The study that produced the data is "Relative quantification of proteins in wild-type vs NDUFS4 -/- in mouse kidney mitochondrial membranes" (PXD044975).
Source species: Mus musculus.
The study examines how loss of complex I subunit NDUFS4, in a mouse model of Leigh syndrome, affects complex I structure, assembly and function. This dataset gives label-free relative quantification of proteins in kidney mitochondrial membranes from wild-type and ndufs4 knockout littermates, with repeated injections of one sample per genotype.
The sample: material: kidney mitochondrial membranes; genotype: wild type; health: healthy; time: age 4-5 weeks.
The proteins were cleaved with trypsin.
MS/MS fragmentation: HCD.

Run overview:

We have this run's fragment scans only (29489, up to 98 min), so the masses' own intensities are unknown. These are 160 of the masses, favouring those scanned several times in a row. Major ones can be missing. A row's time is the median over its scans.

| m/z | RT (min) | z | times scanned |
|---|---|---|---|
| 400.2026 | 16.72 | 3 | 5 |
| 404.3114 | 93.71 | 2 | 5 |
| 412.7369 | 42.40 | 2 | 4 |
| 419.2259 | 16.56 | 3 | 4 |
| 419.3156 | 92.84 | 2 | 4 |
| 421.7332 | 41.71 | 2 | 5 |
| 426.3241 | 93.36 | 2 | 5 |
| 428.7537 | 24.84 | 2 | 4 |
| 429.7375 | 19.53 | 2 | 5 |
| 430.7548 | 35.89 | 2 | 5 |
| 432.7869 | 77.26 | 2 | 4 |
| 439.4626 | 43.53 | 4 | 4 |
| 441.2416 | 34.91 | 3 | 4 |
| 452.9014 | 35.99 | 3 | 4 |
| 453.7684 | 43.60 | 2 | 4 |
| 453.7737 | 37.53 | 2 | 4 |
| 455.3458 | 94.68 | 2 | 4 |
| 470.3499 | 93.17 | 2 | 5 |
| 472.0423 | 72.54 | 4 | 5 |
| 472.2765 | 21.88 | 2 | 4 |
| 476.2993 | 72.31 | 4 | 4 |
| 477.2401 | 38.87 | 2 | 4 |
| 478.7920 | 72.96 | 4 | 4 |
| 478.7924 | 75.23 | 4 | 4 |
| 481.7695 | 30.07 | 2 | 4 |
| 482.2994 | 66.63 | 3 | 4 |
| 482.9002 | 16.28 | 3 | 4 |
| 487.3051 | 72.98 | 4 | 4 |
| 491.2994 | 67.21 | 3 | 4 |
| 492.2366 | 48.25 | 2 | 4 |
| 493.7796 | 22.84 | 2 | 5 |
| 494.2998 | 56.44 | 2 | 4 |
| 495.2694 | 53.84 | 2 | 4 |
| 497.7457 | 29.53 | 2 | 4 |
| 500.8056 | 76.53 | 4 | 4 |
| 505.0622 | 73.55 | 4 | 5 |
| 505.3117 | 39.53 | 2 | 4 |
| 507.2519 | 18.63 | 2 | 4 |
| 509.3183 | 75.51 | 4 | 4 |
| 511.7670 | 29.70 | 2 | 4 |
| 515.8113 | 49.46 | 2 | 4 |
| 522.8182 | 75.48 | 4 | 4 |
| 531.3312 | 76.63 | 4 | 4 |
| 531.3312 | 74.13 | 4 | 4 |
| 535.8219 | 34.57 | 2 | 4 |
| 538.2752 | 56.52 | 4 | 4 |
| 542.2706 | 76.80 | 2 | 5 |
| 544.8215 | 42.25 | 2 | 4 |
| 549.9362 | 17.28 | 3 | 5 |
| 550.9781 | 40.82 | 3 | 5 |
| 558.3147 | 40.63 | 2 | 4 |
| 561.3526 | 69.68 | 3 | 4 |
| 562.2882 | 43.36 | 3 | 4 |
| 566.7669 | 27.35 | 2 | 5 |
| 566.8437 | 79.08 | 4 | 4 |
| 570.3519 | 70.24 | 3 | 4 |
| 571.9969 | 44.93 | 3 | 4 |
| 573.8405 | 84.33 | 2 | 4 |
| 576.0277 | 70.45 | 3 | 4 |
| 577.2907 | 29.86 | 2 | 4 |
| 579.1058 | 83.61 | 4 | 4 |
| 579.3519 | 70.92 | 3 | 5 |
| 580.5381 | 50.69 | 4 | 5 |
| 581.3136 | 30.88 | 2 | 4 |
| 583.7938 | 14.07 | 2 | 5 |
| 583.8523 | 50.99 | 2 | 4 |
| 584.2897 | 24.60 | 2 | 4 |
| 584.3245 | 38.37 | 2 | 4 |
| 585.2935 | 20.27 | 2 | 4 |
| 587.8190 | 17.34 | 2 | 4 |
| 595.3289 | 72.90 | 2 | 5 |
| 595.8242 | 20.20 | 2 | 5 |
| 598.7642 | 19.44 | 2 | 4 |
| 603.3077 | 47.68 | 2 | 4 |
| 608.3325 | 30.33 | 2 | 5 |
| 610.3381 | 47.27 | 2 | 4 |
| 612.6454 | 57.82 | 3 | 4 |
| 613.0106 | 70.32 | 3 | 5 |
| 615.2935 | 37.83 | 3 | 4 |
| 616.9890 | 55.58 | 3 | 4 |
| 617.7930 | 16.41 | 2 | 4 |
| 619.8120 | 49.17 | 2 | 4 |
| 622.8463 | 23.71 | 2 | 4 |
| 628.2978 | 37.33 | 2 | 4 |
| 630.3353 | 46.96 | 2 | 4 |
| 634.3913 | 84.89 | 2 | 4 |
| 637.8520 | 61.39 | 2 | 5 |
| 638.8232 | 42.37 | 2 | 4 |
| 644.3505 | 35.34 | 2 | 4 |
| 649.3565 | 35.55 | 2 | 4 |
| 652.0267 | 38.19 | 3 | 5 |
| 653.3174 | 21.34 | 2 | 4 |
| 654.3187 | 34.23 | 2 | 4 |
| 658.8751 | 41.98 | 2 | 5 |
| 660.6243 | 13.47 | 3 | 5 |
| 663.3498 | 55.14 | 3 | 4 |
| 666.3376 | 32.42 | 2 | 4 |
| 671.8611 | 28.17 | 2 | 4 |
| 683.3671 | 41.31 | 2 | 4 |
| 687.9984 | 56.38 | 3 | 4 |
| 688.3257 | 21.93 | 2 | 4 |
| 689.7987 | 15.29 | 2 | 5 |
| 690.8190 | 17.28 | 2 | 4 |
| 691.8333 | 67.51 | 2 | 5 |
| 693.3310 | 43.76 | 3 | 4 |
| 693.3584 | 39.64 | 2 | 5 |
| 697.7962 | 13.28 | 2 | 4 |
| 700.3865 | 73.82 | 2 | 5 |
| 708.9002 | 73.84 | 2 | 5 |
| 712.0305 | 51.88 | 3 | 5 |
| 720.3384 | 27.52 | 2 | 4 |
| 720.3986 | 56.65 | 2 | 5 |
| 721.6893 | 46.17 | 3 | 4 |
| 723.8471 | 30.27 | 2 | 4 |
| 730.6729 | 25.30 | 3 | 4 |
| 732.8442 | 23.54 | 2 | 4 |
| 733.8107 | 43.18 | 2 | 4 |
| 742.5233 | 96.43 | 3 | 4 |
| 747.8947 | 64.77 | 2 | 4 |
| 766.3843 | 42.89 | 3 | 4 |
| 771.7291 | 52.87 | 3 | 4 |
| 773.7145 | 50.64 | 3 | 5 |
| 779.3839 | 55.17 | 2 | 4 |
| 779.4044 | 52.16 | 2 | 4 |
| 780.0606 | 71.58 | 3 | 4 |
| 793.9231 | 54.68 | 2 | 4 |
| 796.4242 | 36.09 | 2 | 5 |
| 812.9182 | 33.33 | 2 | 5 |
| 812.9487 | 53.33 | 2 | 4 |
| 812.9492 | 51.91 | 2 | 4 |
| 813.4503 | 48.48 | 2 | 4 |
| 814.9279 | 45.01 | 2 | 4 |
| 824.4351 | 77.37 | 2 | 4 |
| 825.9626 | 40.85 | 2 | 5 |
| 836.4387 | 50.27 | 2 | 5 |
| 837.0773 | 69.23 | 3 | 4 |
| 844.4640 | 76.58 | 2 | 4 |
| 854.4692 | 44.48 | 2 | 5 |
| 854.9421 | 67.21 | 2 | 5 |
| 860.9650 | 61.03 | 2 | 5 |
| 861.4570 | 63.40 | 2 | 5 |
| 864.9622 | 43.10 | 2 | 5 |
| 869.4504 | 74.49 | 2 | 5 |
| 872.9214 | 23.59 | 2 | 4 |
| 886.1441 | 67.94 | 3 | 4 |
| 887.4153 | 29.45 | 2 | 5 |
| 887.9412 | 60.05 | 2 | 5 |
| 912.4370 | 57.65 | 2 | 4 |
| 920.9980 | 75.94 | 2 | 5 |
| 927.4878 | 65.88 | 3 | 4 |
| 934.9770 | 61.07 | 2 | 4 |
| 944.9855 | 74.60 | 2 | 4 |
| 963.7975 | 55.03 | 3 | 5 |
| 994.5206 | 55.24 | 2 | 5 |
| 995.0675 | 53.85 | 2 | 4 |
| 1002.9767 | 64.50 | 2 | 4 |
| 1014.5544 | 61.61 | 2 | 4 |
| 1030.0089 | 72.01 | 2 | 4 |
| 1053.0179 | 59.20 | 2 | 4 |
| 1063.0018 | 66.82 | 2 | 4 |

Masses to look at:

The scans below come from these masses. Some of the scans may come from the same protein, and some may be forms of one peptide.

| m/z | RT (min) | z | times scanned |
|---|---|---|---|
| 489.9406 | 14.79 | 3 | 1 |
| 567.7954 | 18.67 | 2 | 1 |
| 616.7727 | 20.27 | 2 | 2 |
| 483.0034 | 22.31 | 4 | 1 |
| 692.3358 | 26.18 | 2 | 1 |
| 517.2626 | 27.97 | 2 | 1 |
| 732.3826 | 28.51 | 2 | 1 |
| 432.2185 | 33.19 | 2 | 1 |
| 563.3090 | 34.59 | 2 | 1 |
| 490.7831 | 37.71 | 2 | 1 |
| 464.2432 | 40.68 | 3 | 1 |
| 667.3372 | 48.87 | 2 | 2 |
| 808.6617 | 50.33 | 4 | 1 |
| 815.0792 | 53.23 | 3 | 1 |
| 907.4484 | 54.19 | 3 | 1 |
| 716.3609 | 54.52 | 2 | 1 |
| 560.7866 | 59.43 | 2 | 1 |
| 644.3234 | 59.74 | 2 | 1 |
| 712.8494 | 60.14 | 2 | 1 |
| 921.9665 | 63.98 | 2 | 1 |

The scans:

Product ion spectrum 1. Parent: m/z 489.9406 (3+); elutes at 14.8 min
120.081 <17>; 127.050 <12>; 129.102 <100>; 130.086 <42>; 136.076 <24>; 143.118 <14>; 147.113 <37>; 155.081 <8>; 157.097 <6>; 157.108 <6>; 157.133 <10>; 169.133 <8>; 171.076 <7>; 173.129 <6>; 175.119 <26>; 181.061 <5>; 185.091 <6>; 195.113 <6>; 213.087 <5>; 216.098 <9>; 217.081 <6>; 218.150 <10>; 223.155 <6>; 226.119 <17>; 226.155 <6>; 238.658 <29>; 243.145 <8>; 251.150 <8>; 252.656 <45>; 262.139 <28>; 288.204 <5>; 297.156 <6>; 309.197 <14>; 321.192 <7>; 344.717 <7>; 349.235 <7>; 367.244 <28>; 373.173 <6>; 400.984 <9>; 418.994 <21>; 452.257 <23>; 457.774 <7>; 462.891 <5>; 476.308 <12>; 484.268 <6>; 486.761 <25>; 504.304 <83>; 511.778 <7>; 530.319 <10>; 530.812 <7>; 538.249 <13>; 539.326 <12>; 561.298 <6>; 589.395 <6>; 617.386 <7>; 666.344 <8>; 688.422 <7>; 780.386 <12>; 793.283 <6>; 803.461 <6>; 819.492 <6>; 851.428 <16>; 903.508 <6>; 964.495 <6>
Peak annotations: y1 (147.113); y2 (262.139); y4 (538.249); y5 (666.344); y6 (780.386); y7 (851.428); b3 (367.244); b4 (504.304); b4^2 (252.656); b5 (617.386); b5^2 (309.197); b6 (688.422); b6^2 (344.717); y1-H2O (129.102); y1-NH3 (130.086); y3-H2O (373.173); b3-H2O (349.235); b3-H2O^2 (175.119); b9-H2O^2 (530.319); a4 (476.308); a5 (589.395); precursor-NH3^3 (484.268); int(LH-CO) (223.155); int(NK) (243.145); int(LH) (251.150); immonium F (120.081)
Rank 1: RPLHLANKFEDK
Posterior probability: 0.99
From: Protein disulfide-isomerase A3 (Pdia3, P27773)

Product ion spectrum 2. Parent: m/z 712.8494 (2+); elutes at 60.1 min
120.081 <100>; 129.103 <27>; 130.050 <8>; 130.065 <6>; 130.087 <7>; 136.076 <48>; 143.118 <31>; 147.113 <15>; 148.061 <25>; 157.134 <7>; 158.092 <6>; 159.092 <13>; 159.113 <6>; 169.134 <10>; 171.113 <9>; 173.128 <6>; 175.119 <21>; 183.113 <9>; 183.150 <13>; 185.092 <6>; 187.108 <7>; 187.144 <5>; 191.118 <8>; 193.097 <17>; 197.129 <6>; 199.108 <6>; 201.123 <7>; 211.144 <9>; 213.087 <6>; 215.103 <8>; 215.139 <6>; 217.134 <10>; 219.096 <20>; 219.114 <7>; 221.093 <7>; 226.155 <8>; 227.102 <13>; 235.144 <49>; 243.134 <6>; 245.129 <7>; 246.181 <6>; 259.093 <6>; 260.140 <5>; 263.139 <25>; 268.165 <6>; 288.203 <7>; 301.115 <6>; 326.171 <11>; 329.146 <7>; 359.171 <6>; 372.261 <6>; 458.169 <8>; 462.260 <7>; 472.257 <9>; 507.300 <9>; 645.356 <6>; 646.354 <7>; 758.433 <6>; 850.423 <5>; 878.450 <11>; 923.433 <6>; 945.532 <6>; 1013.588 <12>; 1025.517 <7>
Peak annotations: y1 (147.113); y8 (878.450); y9 (1025.517); b2 (215.103); b3 (329.146); y1-H2O (129.103); y1-NH3 (130.087); a2 (187.108); int(DNA) (301.115); immonium F (120.081)
Rank 1: VDNAFGMLMEGLK
Posterior probability: 0.80
From: Ectonucleotide pyrophosphatase/phosphodiesterase family member 3 (Enpp3, Q6DYE8), if the peptide is right

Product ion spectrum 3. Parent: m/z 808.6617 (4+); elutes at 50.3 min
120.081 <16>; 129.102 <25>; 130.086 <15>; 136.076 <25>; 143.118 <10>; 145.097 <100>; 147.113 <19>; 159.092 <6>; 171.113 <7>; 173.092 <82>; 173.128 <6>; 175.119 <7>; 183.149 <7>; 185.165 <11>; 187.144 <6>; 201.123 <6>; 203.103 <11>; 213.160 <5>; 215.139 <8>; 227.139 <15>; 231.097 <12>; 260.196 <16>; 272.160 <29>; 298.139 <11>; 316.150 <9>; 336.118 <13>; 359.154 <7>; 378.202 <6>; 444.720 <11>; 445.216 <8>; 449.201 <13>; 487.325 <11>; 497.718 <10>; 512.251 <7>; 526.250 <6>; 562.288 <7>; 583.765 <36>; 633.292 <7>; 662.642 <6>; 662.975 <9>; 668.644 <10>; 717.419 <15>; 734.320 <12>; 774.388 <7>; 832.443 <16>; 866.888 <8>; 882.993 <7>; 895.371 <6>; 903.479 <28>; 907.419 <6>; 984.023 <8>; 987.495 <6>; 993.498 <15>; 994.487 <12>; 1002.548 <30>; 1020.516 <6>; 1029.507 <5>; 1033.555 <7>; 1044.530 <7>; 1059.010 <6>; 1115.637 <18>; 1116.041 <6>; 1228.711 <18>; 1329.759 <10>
Peak annotations: y1 (147.113); y2 (260.196); y3^2 (187.144); y4 (487.325); y6 (717.419); y7 (832.443); y8 (903.479); y9 (1002.548); y10 (1115.637); y11 (1228.711); y12 (1329.759); y16^2 (882.993); y18^2 (984.023); y19^2 (1033.555); y26^3 (987.495); y27^3 (1020.516); b2 (173.092); b3 (272.160); b7 (774.388); b8^2 (444.720); b9^2 (526.250); b10^2 (583.765); b11^2 (633.292); b18^3 (668.644); b19^2 (1059.010); y1-H2O (129.102); y1-NH3 (130.086); a2 (145.097); int(AV-CO) (143.118); int(AV) (171.113); int(VI-CO) (185.165); int(TE-CO) (203.103); int(VI) (213.160); int(TL) (215.139); int(TE) (231.097); int(SDL-H2O) (298.139); int(SDL) (316.150); immonium Y (136.076)
Rank 1: TAVIDHHNYDVSDLGQHTLIVADTENLLK
Posterior probability: 0.99
From: Dolichyl-diphosphooligosaccharide--protein glycosyltransferase 48 kDa subunit (Ddost, O54734)

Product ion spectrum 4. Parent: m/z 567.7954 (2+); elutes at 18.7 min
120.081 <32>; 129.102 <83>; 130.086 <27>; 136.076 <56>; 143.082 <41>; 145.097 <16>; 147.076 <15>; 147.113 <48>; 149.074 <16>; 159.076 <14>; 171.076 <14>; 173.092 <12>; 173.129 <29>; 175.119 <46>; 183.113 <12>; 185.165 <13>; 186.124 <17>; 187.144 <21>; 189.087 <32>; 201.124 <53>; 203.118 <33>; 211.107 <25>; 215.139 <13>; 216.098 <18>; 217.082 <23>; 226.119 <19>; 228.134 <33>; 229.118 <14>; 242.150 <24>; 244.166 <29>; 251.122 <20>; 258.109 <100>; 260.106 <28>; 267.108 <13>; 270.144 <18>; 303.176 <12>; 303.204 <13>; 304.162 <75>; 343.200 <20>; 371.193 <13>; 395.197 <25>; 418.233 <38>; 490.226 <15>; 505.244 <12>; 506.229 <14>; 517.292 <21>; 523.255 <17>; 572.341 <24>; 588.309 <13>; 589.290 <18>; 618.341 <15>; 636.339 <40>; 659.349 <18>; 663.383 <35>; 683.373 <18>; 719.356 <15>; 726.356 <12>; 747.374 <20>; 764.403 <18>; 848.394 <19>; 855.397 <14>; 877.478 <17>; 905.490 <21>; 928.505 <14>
Peak annotations: y1 (147.113); y3 (395.197); y4 (523.255); y5 (636.339); y6 (764.403); y7 (877.478); b2 (143.082); b3 (258.109); b4 (371.193); y1-H2O (129.102); y1-NH3 (130.086); y4-H2O (505.244); y4-NH3 (506.229); y5-CH4SO (572.341); y6-NH3 (747.374); y8-CH4SO (928.505); a4 (343.200)
Rank 1: AADLQIQM[Oxidation]TK
Posterior probability: 0.99
From: Branched-chain-amino-acid aminotransferase, mitochondrial (Bcat2, O35855)

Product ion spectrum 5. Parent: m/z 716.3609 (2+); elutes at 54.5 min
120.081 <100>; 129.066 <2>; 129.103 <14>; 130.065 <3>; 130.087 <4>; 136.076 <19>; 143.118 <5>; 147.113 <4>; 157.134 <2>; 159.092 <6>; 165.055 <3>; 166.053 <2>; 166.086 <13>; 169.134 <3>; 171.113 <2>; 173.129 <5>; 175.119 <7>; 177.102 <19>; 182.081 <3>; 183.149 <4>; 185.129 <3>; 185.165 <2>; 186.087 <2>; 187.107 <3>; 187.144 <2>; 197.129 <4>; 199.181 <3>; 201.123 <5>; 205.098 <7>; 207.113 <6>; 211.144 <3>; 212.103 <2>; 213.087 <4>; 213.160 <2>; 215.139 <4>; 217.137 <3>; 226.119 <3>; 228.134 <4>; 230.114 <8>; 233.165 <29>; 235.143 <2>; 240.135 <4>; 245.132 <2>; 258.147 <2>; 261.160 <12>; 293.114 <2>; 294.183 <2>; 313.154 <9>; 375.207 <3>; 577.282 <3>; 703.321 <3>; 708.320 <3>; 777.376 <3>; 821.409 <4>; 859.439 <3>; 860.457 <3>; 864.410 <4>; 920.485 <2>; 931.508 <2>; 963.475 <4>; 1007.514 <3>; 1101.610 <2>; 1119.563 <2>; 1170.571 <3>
Peak annotations: y1 (166.086); y2 (313.154); b2 (261.160); b7 (777.376); b8 (864.410); b9 (963.475); b11 (1119.563); y11-H2O^2 (577.282); a2 (233.165); int(IS-CO) (173.129); int(GF-CO) (177.102); int(SV) (187.107); int(IS) (201.123); int(GF) (205.098); int(ASV-H2O) (240.135); int(ASV) (258.147); immonium F (120.081)
Rank 1: FISDKDASVVGFF
Posterior probability: 0.99
From: Protein disulfide-isomerase A3 (Pdia3, P27773)

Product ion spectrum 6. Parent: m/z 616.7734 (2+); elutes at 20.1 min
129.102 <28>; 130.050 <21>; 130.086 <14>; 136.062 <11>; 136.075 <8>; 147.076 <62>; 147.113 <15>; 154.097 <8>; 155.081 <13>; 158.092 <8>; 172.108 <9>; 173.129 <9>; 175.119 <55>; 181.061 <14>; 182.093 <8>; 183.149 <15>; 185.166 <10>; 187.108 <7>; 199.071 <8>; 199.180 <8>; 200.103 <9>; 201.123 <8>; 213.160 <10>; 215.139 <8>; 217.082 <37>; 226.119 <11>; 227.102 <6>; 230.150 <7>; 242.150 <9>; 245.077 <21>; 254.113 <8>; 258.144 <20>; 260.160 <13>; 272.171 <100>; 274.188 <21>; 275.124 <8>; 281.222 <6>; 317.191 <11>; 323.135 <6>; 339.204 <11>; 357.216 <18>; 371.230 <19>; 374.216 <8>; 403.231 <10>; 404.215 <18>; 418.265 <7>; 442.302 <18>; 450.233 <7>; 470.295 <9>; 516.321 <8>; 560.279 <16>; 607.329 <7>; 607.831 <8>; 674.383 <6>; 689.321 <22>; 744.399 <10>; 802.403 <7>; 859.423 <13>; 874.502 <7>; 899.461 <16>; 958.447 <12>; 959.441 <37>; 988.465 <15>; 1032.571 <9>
Peak annotations: y1 (175.119); y2 (274.188); y3 (403.231); y4 (516.321); y6 (744.399); y7 (859.423); y8 (988.465); b2 (245.077); y1-NH3 (158.092); a2 (217.082)
Rank 1: DEEDNNLEVR
Posterior probability: 0.99
From: Dolichyl-diphosphooligosaccharide--protein glycosyltransferase subunit 1 (Rpn1, Q91YQ5)

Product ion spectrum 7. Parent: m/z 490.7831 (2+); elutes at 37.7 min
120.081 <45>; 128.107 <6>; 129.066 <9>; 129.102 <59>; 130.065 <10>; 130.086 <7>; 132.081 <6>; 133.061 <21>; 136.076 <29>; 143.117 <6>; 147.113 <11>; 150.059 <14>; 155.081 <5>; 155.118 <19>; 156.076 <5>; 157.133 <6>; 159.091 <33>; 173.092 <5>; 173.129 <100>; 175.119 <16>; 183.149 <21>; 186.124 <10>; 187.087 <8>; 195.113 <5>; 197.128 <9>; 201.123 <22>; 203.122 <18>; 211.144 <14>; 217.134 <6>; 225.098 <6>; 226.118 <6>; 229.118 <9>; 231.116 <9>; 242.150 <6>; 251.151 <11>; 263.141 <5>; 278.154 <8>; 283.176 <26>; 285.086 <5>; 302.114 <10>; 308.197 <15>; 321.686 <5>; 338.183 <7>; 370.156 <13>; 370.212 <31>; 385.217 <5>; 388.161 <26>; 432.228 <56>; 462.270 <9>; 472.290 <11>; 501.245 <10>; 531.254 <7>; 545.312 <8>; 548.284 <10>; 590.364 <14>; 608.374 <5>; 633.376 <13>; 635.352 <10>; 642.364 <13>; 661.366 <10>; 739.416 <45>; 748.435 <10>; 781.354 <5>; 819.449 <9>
Peak annotations: y1 (150.059); y2 (278.154); y4 (432.228); y5 (545.312); y6 (642.364); y6^2 (321.686); y7 (739.416); y7^2 (370.212); y9^2 (462.270); b2 (129.066); b3 (242.150); int(PGK) (283.176); int(LPP) (308.197); int(PPLPGK) (590.364)
Rank 1: GALPPLPGKM
Posterior probability: 0.99
From: Mitochondrial import receptor subunit TOM22 homolog (Tomm22, Q9CPQ3)

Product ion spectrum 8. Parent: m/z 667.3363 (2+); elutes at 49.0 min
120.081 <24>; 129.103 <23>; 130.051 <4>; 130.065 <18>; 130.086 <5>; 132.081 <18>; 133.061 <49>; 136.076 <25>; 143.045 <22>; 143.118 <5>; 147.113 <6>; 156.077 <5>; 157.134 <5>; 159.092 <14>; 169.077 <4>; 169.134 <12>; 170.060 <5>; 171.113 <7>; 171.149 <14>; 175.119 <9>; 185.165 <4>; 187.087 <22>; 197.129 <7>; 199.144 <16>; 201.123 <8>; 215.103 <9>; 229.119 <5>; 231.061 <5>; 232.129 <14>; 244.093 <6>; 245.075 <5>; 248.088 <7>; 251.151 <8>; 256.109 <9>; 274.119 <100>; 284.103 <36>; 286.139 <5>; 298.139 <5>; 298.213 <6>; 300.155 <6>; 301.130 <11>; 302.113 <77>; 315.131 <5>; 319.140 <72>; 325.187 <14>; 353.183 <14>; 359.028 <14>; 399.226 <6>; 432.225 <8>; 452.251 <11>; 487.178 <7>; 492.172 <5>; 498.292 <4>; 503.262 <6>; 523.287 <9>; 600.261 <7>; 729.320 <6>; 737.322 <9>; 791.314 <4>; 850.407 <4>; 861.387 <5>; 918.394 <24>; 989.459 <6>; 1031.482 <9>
Peak annotations: y1 (133.061); y2 (232.129); b2 (199.144); b3 (298.213); b5 (498.292); b9 (989.459); y2-NH3 (215.103); a2 (171.149); immonium F (120.081)
Rank 1: VVVAENFDDIVN
Posterior probability: 0.90
From: Protein disulfide-isomerase A3 (Pdia3, P27773)

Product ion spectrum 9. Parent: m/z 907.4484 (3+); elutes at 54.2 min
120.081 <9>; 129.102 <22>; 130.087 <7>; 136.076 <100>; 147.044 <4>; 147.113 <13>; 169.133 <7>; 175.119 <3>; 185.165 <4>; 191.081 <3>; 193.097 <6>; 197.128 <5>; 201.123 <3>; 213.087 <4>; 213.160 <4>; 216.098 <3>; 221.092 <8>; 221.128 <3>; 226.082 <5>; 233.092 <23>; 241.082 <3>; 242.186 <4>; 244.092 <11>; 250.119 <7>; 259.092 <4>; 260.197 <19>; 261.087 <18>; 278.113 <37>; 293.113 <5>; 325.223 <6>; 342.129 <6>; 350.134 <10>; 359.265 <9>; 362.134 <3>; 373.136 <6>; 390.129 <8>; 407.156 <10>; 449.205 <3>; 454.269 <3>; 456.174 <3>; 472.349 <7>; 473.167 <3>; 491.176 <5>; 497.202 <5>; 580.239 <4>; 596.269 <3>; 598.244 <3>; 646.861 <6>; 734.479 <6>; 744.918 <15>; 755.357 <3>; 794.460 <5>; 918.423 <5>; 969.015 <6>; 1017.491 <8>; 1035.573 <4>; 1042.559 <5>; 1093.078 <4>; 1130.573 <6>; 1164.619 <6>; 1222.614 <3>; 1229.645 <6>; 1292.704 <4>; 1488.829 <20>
Peak annotations: y1 (147.113); y2 (260.197); y3 (359.265); y4 (472.349); y6 (734.479); y9 (1035.573); y10 (1164.619); y11 (1292.704); y11^2 (646.861); y13 (1488.829); y13^2 (744.918); y14^2 (794.460); y17^2 (969.015); y18^2 (1042.559); y19^2 (1093.078); b2 (278.113); b3 (407.156); y1-H2O (129.102); y1-NH3 (130.087); y2-H2O (242.186); b2-NH3 (261.087); b3-NH3 (390.129); a2 (250.119); int(VP-CO) (169.133); int(VL-CO) (185.165); int(GY-CO) (193.097); int(VP) (197.128); int(VL) (213.160); int(NE-CO) (216.098); int(GY) (221.092); int(NE-H2O) (226.082); int(EE-H2O) (241.082); int(NE) (244.092); int(EE) (259.092); int(YE) (293.113); int(PVK) (325.223); int(GYE) (350.134); int(NEE) (373.136); int(GYEV) (449.205); int(PVKE) (454.269); int(FGYE) (497.202); immonium F (120.081); immonium Y (136.076)
Rank 1: YNEETFGYEVPVKEEGDYVLVLK
Posterior probability: 0.99
From: Malectin (Mlec, Q6ZQI3)

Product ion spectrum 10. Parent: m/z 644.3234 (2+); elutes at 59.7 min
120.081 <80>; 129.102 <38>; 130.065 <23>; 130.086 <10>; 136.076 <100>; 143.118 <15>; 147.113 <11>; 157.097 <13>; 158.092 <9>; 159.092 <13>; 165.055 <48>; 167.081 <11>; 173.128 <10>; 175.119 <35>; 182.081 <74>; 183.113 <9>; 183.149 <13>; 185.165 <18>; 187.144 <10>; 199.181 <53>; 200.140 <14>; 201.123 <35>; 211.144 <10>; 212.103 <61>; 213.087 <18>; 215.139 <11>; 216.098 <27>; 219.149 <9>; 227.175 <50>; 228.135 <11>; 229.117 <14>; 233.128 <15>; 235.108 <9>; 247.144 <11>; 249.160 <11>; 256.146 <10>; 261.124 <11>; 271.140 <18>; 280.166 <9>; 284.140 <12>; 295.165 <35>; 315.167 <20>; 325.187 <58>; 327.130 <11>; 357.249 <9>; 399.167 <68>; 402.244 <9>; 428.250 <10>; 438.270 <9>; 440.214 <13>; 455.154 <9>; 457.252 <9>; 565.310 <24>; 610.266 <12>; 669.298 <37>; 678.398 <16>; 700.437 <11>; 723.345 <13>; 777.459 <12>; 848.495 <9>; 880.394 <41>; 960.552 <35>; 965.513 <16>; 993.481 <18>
Peak annotations: y1 (182.081); y2 (295.165); b2 (157.097); b3 (271.140); b6 (669.298); b8 (880.394); b9 (993.481); a2 (129.102); int(PNI) (325.187); int(DPN) (327.130); int(PWD) (399.167); int(PNIL) (438.270); int(DPNI) (440.214); int(PWDPNI) (723.345); immonium Y (136.076); immonium W (159.092)
Rank 1: VGNPWDPNILY
Posterior probability: 0.99
From: Alpha-aminoadipic semialdehyde dehydrogenase (Aldh7a1, Q9DBF1)

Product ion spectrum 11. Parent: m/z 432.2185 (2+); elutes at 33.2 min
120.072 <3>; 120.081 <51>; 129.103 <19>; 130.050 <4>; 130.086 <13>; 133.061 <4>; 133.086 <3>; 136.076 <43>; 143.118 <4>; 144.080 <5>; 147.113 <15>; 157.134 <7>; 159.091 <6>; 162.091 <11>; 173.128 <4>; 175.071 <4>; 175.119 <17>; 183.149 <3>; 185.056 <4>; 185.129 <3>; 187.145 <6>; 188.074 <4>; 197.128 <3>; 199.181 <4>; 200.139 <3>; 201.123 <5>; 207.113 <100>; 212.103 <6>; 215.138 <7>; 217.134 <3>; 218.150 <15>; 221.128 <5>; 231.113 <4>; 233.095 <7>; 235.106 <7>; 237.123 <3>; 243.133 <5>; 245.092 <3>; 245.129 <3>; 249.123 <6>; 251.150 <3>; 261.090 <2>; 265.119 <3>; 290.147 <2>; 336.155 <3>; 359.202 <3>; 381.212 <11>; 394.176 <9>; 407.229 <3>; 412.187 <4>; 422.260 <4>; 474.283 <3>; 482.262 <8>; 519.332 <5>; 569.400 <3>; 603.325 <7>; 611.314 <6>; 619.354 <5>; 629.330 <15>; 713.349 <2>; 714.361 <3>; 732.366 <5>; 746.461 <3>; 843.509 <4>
Peak annotations: y1 (147.113); y2 (218.150); y3 (381.212); y4 (482.262); y5 (629.330); b2 (235.106); y1-H2O (129.103); y1-NH3 (130.086); y2-H2O (200.139); y2-NH3 (201.123); y5-H2O (611.314); a2 (207.113); int(FT-CO) (221.128); int(FT-H2O) (231.113); int(TY-CO) (237.123); int(FT) (249.123); int(TY) (265.119); int(TYA) (336.155); int(FTY-H2O) (394.176); int(FTY) (412.187); immonium F (120.081); immonium Y (136.076)
Rank 1: SFFTYAK
Posterior probability: 0.98
From: Mitochondrial carrier homolog 1 (Mtch1, Q791T5)

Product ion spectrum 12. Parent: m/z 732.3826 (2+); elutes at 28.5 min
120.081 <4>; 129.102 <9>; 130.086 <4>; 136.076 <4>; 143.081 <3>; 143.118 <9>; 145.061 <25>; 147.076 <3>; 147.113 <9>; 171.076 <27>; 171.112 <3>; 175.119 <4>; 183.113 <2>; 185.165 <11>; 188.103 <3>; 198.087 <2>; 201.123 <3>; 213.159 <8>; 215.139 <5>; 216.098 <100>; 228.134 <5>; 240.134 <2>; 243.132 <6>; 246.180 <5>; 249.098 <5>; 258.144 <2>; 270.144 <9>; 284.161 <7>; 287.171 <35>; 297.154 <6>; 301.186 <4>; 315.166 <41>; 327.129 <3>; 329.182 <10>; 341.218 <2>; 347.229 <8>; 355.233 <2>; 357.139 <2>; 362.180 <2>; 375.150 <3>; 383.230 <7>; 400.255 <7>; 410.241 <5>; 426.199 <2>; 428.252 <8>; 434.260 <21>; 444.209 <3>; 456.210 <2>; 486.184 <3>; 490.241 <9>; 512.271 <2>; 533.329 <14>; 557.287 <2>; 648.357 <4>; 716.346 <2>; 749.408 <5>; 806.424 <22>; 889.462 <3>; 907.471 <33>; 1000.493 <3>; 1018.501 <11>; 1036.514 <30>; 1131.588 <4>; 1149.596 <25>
Peak annotations: y1 (175.119); y8 (907.471); b3 (216.098); b4 (329.182); b5 (444.209); b6 (557.287); y8-H2O (889.462); b3-H2O (198.087); b5-H2O (426.199); a3 (188.103); a4 (301.186); int(GSL-H2O) (240.134); int(GSL) (258.144); immonium F (120.081)
Rank 1: AGSLDLNFSLSPSR
Posterior probability: 0.30
From: E3 ubiquitin-protein ligase SH3RF3 (Sh3rf3, Q8C120), if the peptide is right

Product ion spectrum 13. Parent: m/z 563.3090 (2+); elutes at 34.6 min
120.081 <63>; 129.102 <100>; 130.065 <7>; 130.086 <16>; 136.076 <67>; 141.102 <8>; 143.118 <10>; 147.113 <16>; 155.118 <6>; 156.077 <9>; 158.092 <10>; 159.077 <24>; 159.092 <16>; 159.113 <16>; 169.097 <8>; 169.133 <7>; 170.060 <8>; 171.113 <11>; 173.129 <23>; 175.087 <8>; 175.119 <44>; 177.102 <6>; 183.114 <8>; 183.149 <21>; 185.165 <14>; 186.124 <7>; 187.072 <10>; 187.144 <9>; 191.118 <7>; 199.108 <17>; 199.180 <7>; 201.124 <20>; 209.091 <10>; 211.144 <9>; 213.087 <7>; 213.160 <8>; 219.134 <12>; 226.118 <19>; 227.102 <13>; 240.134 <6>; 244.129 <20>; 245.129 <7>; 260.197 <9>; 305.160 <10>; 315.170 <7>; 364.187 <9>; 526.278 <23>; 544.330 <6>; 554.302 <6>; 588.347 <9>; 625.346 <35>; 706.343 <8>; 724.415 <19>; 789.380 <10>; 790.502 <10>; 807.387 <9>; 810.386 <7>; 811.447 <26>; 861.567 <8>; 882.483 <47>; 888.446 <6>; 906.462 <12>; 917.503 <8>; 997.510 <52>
Peak annotations: y1 (175.119); y4 (526.278); y5 (625.346); y6 (724.415); y7 (811.447); y8 (882.483); y9 (997.510); b2 (244.129); b3 (315.170); y1-NH3 (158.092); y2-NH3 (305.160); b2-H2O (226.118); b2-NH3 (227.102); precursor-H2O^2 (554.302); immonium F (120.081)
Rank 1: KDASVVGFFR
Posterior probability: 0.99
From: Protein disulfide-isomerase A3 (Pdia3, P27773)

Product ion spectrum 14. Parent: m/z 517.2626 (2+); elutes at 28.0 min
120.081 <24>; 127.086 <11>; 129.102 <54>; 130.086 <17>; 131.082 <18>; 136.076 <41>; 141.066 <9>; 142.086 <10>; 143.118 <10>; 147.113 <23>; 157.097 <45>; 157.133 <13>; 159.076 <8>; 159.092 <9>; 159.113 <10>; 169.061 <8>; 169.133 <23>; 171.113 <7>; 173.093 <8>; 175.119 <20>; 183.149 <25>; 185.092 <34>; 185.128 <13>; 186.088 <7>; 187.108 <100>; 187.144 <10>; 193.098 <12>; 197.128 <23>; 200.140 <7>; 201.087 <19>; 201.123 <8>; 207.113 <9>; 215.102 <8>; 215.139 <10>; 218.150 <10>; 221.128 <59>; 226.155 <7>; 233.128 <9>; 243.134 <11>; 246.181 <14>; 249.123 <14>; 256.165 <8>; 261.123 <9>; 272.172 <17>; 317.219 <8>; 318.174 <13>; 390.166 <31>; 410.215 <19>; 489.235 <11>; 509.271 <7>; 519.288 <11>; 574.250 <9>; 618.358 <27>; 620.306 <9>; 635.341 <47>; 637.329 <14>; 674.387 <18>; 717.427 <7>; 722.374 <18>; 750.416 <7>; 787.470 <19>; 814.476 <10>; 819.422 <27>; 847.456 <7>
Peak annotations: y1 (147.113); y2 (246.181); y5 (635.341); y5^2 (318.174); y6 (722.374); y7 (819.422); y7^2 (410.215); b2 (215.102); y1-H2O (129.102); y1-NH3 (130.086); a2 (187.108); int(PYE) (390.166); int(PYEV) (489.235); int(PSPYE) (574.250); immonium Y (136.076)
Rank 1: DVPSPYEVK
Posterior probability: 0.99
From: Protein disulfide-isomerase A3 (Pdia3, P27773)

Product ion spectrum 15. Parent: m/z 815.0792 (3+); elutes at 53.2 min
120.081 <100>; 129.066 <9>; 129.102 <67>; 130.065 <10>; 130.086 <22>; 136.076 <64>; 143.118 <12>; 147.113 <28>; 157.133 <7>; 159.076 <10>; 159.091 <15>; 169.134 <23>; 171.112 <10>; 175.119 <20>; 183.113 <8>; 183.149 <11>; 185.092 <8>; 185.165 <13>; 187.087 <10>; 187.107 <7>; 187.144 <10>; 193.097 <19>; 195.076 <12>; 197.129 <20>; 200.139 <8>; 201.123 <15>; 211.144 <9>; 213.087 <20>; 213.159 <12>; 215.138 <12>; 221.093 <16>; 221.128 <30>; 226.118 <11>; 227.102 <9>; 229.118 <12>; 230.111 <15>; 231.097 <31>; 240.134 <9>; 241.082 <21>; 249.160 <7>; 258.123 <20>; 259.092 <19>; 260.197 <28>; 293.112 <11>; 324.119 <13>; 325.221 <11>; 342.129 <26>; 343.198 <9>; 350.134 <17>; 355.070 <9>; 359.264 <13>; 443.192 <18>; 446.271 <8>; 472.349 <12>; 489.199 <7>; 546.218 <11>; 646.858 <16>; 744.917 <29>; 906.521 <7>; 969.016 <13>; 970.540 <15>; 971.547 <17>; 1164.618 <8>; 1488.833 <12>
Against scan 9, this peptide measures about 277.11 Da lighter. Shared peaks include that scan's y2, y3, y4, y10, y11^2, y13, y13^2 and y17^2.
Peak annotations: y1 (147.113); y2 (260.197); y3 (359.264); y4 (472.349); y8 (906.521); y10 (1164.618); y11^2 (646.858); y13 (1488.833); y13^2 (744.917); y17^2 (969.016); b2 (259.092); y1-H2O (129.102); y1-NH3 (130.086); b2-H2O (241.082); b3-H2O (342.129); b4-H2O (489.199); b5-H2O (546.218); a2 (231.097); int(VP-CO) (169.134); int(VL-CO) (185.165); int(GY-CO) (193.097); int(VP) (197.129); int(EV-CO) (201.123); int(VL) (213.159); int(GY) (221.093); int(EV) (229.118); int(YE) (293.112); int(PVK) (325.221); int(GYE) (350.134); immonium F (120.081); immonium Y (136.076)
Rank 1: EETFGYEVPVKEEGDYVLVLK
Posterior probability: 0.99
From: Malectin (Mlec, Q6ZQI3)

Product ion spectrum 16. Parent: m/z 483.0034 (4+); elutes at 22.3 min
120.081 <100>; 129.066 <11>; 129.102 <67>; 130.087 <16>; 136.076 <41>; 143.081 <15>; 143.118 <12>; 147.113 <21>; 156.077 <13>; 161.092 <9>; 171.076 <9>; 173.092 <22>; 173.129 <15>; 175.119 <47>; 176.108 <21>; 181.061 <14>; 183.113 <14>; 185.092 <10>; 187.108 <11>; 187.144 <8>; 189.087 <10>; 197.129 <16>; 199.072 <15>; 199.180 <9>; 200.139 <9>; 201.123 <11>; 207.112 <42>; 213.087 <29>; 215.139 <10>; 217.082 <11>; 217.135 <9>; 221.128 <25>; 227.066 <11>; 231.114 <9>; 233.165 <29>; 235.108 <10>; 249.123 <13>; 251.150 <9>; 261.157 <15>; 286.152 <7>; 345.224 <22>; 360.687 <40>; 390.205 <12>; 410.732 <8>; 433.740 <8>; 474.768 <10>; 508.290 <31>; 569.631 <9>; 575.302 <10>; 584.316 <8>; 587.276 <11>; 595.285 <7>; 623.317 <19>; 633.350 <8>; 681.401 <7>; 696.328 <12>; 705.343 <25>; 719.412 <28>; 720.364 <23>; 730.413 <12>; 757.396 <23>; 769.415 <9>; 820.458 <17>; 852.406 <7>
Peak annotations: y1 (175.119); y4 (595.285); y5 (696.328); y12^2 (757.396); b2 (189.087); y2-H2O (286.152); b2-H2O (171.076); a2 (161.092); immonium Y (136.076)
Rank 1: STQVSVRPLQHTQYER
Posterior probability: 0.80
From: Dolichyl-diphosphooligosaccharide--protein glycosyltransferase 48 kDa subunit (Ddost, O54734), if the peptide is right

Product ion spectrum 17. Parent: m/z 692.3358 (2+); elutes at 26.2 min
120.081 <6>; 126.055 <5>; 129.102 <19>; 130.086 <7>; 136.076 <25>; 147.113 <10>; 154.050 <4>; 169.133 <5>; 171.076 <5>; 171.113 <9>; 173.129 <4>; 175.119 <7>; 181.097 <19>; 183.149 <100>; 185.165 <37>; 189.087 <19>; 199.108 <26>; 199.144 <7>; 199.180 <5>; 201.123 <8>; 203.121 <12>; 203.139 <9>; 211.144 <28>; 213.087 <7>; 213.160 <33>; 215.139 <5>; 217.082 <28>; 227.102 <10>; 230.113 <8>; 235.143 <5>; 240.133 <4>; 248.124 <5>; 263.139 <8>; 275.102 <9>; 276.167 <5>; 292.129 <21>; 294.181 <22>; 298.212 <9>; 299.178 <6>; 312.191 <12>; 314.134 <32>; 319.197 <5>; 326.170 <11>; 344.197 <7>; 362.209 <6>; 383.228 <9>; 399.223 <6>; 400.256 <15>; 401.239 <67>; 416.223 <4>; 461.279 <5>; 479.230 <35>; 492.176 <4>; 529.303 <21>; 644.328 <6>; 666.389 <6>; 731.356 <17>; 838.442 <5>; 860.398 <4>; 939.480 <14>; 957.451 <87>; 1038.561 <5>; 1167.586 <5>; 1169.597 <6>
Peak annotations: y1 (147.113); y4 (400.256); y5 (529.303); y6 (644.328); y7 (731.356); y8 (860.398); y9 (957.451); y9^2 (479.230); y11 (1167.586); b2 (217.082); b3 (314.134); y1-H2O (129.102); y1-NH3 (130.086); y4-NH3 (383.228); a2 (189.087)
Rank 1: SEPIPESN[Deamidated]EGPVK
Posterior probability: 0.98
From: Protein disulfide-isomerase A3 (Pdia3, P27773)

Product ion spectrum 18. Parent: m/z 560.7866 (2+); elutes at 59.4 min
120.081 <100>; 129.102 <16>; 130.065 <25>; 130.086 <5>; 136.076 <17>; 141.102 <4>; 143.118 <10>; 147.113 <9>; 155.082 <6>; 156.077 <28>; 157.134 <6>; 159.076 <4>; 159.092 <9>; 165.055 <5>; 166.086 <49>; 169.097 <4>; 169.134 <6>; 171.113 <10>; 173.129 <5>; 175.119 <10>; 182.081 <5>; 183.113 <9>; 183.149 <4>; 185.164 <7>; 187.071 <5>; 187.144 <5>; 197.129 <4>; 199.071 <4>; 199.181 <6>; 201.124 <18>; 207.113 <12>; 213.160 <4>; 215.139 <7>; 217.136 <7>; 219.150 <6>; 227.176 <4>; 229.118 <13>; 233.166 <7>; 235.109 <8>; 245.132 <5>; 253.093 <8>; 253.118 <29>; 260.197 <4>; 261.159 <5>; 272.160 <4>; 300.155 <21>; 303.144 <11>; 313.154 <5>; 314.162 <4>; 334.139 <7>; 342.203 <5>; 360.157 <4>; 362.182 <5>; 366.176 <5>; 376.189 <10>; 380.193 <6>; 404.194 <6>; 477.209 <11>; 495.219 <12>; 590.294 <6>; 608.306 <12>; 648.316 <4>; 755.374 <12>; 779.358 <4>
Peak annotations: y1 (166.086); y2 (253.118); b3 (380.193); b4 (495.219); b5 (608.306); b6 (755.374); y2-H2O (235.109); b3-H2O (362.182); b4-H2O (477.209); b5-H2O (590.294); a2 (215.139); int(IHD) (366.176); int(DLF) (376.189); immonium F (120.081)
Rank 1: EIHDLFLSF
Posterior probability: 0.99
From: AarF domain-containing protein kinase 1 (Adck1, Q9D0L4)

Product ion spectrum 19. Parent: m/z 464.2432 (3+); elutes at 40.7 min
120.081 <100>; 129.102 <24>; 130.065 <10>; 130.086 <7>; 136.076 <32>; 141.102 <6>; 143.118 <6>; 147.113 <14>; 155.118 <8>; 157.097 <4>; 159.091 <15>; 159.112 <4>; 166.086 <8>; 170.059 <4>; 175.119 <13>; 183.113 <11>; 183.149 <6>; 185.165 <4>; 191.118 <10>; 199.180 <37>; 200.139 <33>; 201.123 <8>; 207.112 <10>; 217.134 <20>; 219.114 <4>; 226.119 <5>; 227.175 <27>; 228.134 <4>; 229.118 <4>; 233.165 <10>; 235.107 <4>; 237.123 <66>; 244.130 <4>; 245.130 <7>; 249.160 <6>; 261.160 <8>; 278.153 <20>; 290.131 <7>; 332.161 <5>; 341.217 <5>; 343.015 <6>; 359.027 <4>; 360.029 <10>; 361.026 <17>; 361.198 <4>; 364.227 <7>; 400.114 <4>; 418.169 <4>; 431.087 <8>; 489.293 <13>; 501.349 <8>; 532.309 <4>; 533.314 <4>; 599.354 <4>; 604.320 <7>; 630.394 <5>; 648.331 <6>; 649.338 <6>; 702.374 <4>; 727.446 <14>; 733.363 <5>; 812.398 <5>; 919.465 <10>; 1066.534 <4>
Peak annotations: y1 (175.119); y2 (361.198); y3 (489.293); y4 (604.320); y5 (733.363); y7 (919.465); y8 (1066.534); b2 (228.134); a2 (200.139); int(PFS) (332.161); immonium F (120.081); immonium W (159.091)
Rank 1: NLPFSVEN[Deamidated]KWR
Posterior probability: 0.95
From: Cytochrome c oxidase subunit 7C, mitochondrial (Cox7c, P17665)

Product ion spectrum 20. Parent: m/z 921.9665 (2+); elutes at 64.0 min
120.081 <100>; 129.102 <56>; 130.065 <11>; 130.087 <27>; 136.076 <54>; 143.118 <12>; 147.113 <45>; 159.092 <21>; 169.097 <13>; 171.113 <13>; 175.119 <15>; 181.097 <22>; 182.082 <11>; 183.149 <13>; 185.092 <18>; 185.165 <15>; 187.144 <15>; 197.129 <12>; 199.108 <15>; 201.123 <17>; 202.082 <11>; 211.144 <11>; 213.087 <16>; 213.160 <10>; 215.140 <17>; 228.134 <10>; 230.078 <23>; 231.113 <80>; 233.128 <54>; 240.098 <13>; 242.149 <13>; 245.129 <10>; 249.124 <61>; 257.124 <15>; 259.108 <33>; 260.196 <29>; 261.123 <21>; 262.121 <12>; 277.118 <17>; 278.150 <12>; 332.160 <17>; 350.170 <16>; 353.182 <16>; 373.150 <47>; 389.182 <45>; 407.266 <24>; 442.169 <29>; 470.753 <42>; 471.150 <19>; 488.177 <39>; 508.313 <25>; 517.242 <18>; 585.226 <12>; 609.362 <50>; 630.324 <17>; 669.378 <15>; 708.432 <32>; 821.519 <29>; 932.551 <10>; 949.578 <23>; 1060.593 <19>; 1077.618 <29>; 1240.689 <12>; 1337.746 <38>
Peak annotations: y1 (147.113); y2 (260.196); y3 (407.266); y4 (508.313); y5 (609.362); y6 (708.432); y7 (821.519); y8 (949.578); y9 (1077.618); y10 (1240.689); y11 (1337.746); y11^2 (669.378); b2 (277.118); y1-H2O (129.102); y1-NH3 (130.087); y8-NH3 (932.551); y9-NH3 (1060.593); b2-H2O (259.108); b3-H2O (373.150); b4-H2O (488.177); b5-H2O (585.226); a2 (249.124); int(DP-CO) (185.092); int(LV-CO) (185.165); int(VT) (201.123); int(ND-CO) (202.082); int(DP) (213.087); int(LV) (213.160); int(ND) (230.078); int(PY-CO) (233.128); int(QL) (242.149); int(QQ) (257.124); int(PY) (261.123); int(FN) (262.121); int(TTF-H2O) (332.160); int(TTF) (350.170); int(PYQ) (389.182); int(PYQQ) (517.242); int(PYQQL) (630.324); immonium F (120.081); immonium Y (136.076)
Rank 1: EFNDPYQQLVTTFIK
Posterior probability: 0.99
From: Prenylcysteine oxidase 1 (Pcyox1, Q9CQF9)

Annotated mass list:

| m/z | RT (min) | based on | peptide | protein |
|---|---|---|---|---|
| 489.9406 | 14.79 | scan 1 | RPLHLANKFEDK | Pdia3 |
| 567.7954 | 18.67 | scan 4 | AADLQIQM[Oxidation]TK | Bcat2 |
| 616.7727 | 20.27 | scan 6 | DEEDNNLEVR | Rpn1 |
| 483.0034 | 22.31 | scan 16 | STQVSVRPLQHTQYER (uncertain) | Ddost, if the peptide is right |
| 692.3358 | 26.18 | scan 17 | SEPIPESN[Deamidated]EGPVK | Pdia3 |
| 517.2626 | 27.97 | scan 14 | DVPSPYEVK | Pdia3 |
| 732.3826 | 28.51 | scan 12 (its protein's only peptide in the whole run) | AGSLDLNFSLSPSR (only a guess) | Sh3rf3, if the peptide is right (rests on one peptide) |
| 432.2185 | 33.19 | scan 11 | SFFTYAK | Mtch1 |
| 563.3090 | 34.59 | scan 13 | KDASVVGFFR | Pdia3 |
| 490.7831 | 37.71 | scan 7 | GALPPLPGKM | Tomm22 |
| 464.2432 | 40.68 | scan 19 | NLPFSVEN[Deamidated]KWR | Cox7c |
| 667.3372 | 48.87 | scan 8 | VVVAENFDDIVN | Pdia3 |
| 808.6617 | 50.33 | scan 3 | TAVIDHHNYDVSDLGQHTLIVADTENLLK | Ddost |
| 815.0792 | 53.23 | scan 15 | EETFGYEVPVKEEGDYVLVLK | Mlec |
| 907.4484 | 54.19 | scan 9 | YNEETFGYEVPVKEEGDYVLVLK | Mlec |
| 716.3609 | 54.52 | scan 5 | FISDKDASVVGFF | Pdia3 |
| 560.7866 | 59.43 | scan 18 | EIHDLFLSF | Adck1 |
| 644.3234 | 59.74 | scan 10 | VGNPWDPNILY | Aldh7a1 |
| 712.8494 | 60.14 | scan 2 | VDNAFGMLMEGLK (uncertain) | Enpp3, if the peptide is right |
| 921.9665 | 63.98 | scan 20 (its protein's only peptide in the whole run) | EFNDPYQQLVTTFIK | Pcyox1 (rests on one peptide) |

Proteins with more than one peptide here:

- Scans 1, 5, 8, 13, 14 and 17: 6 peptides of Protein disulfide-isomerase A3 (Pdia3, P27773). These scans cover residues 148-161, 207-218, 367-391 and 440-448 of its 505 residues.
- Scans 9 and 15: 2 peptides of Malectin (Mlec, Q6ZQI3). These scans cover residues 103-125 of its 291 residues.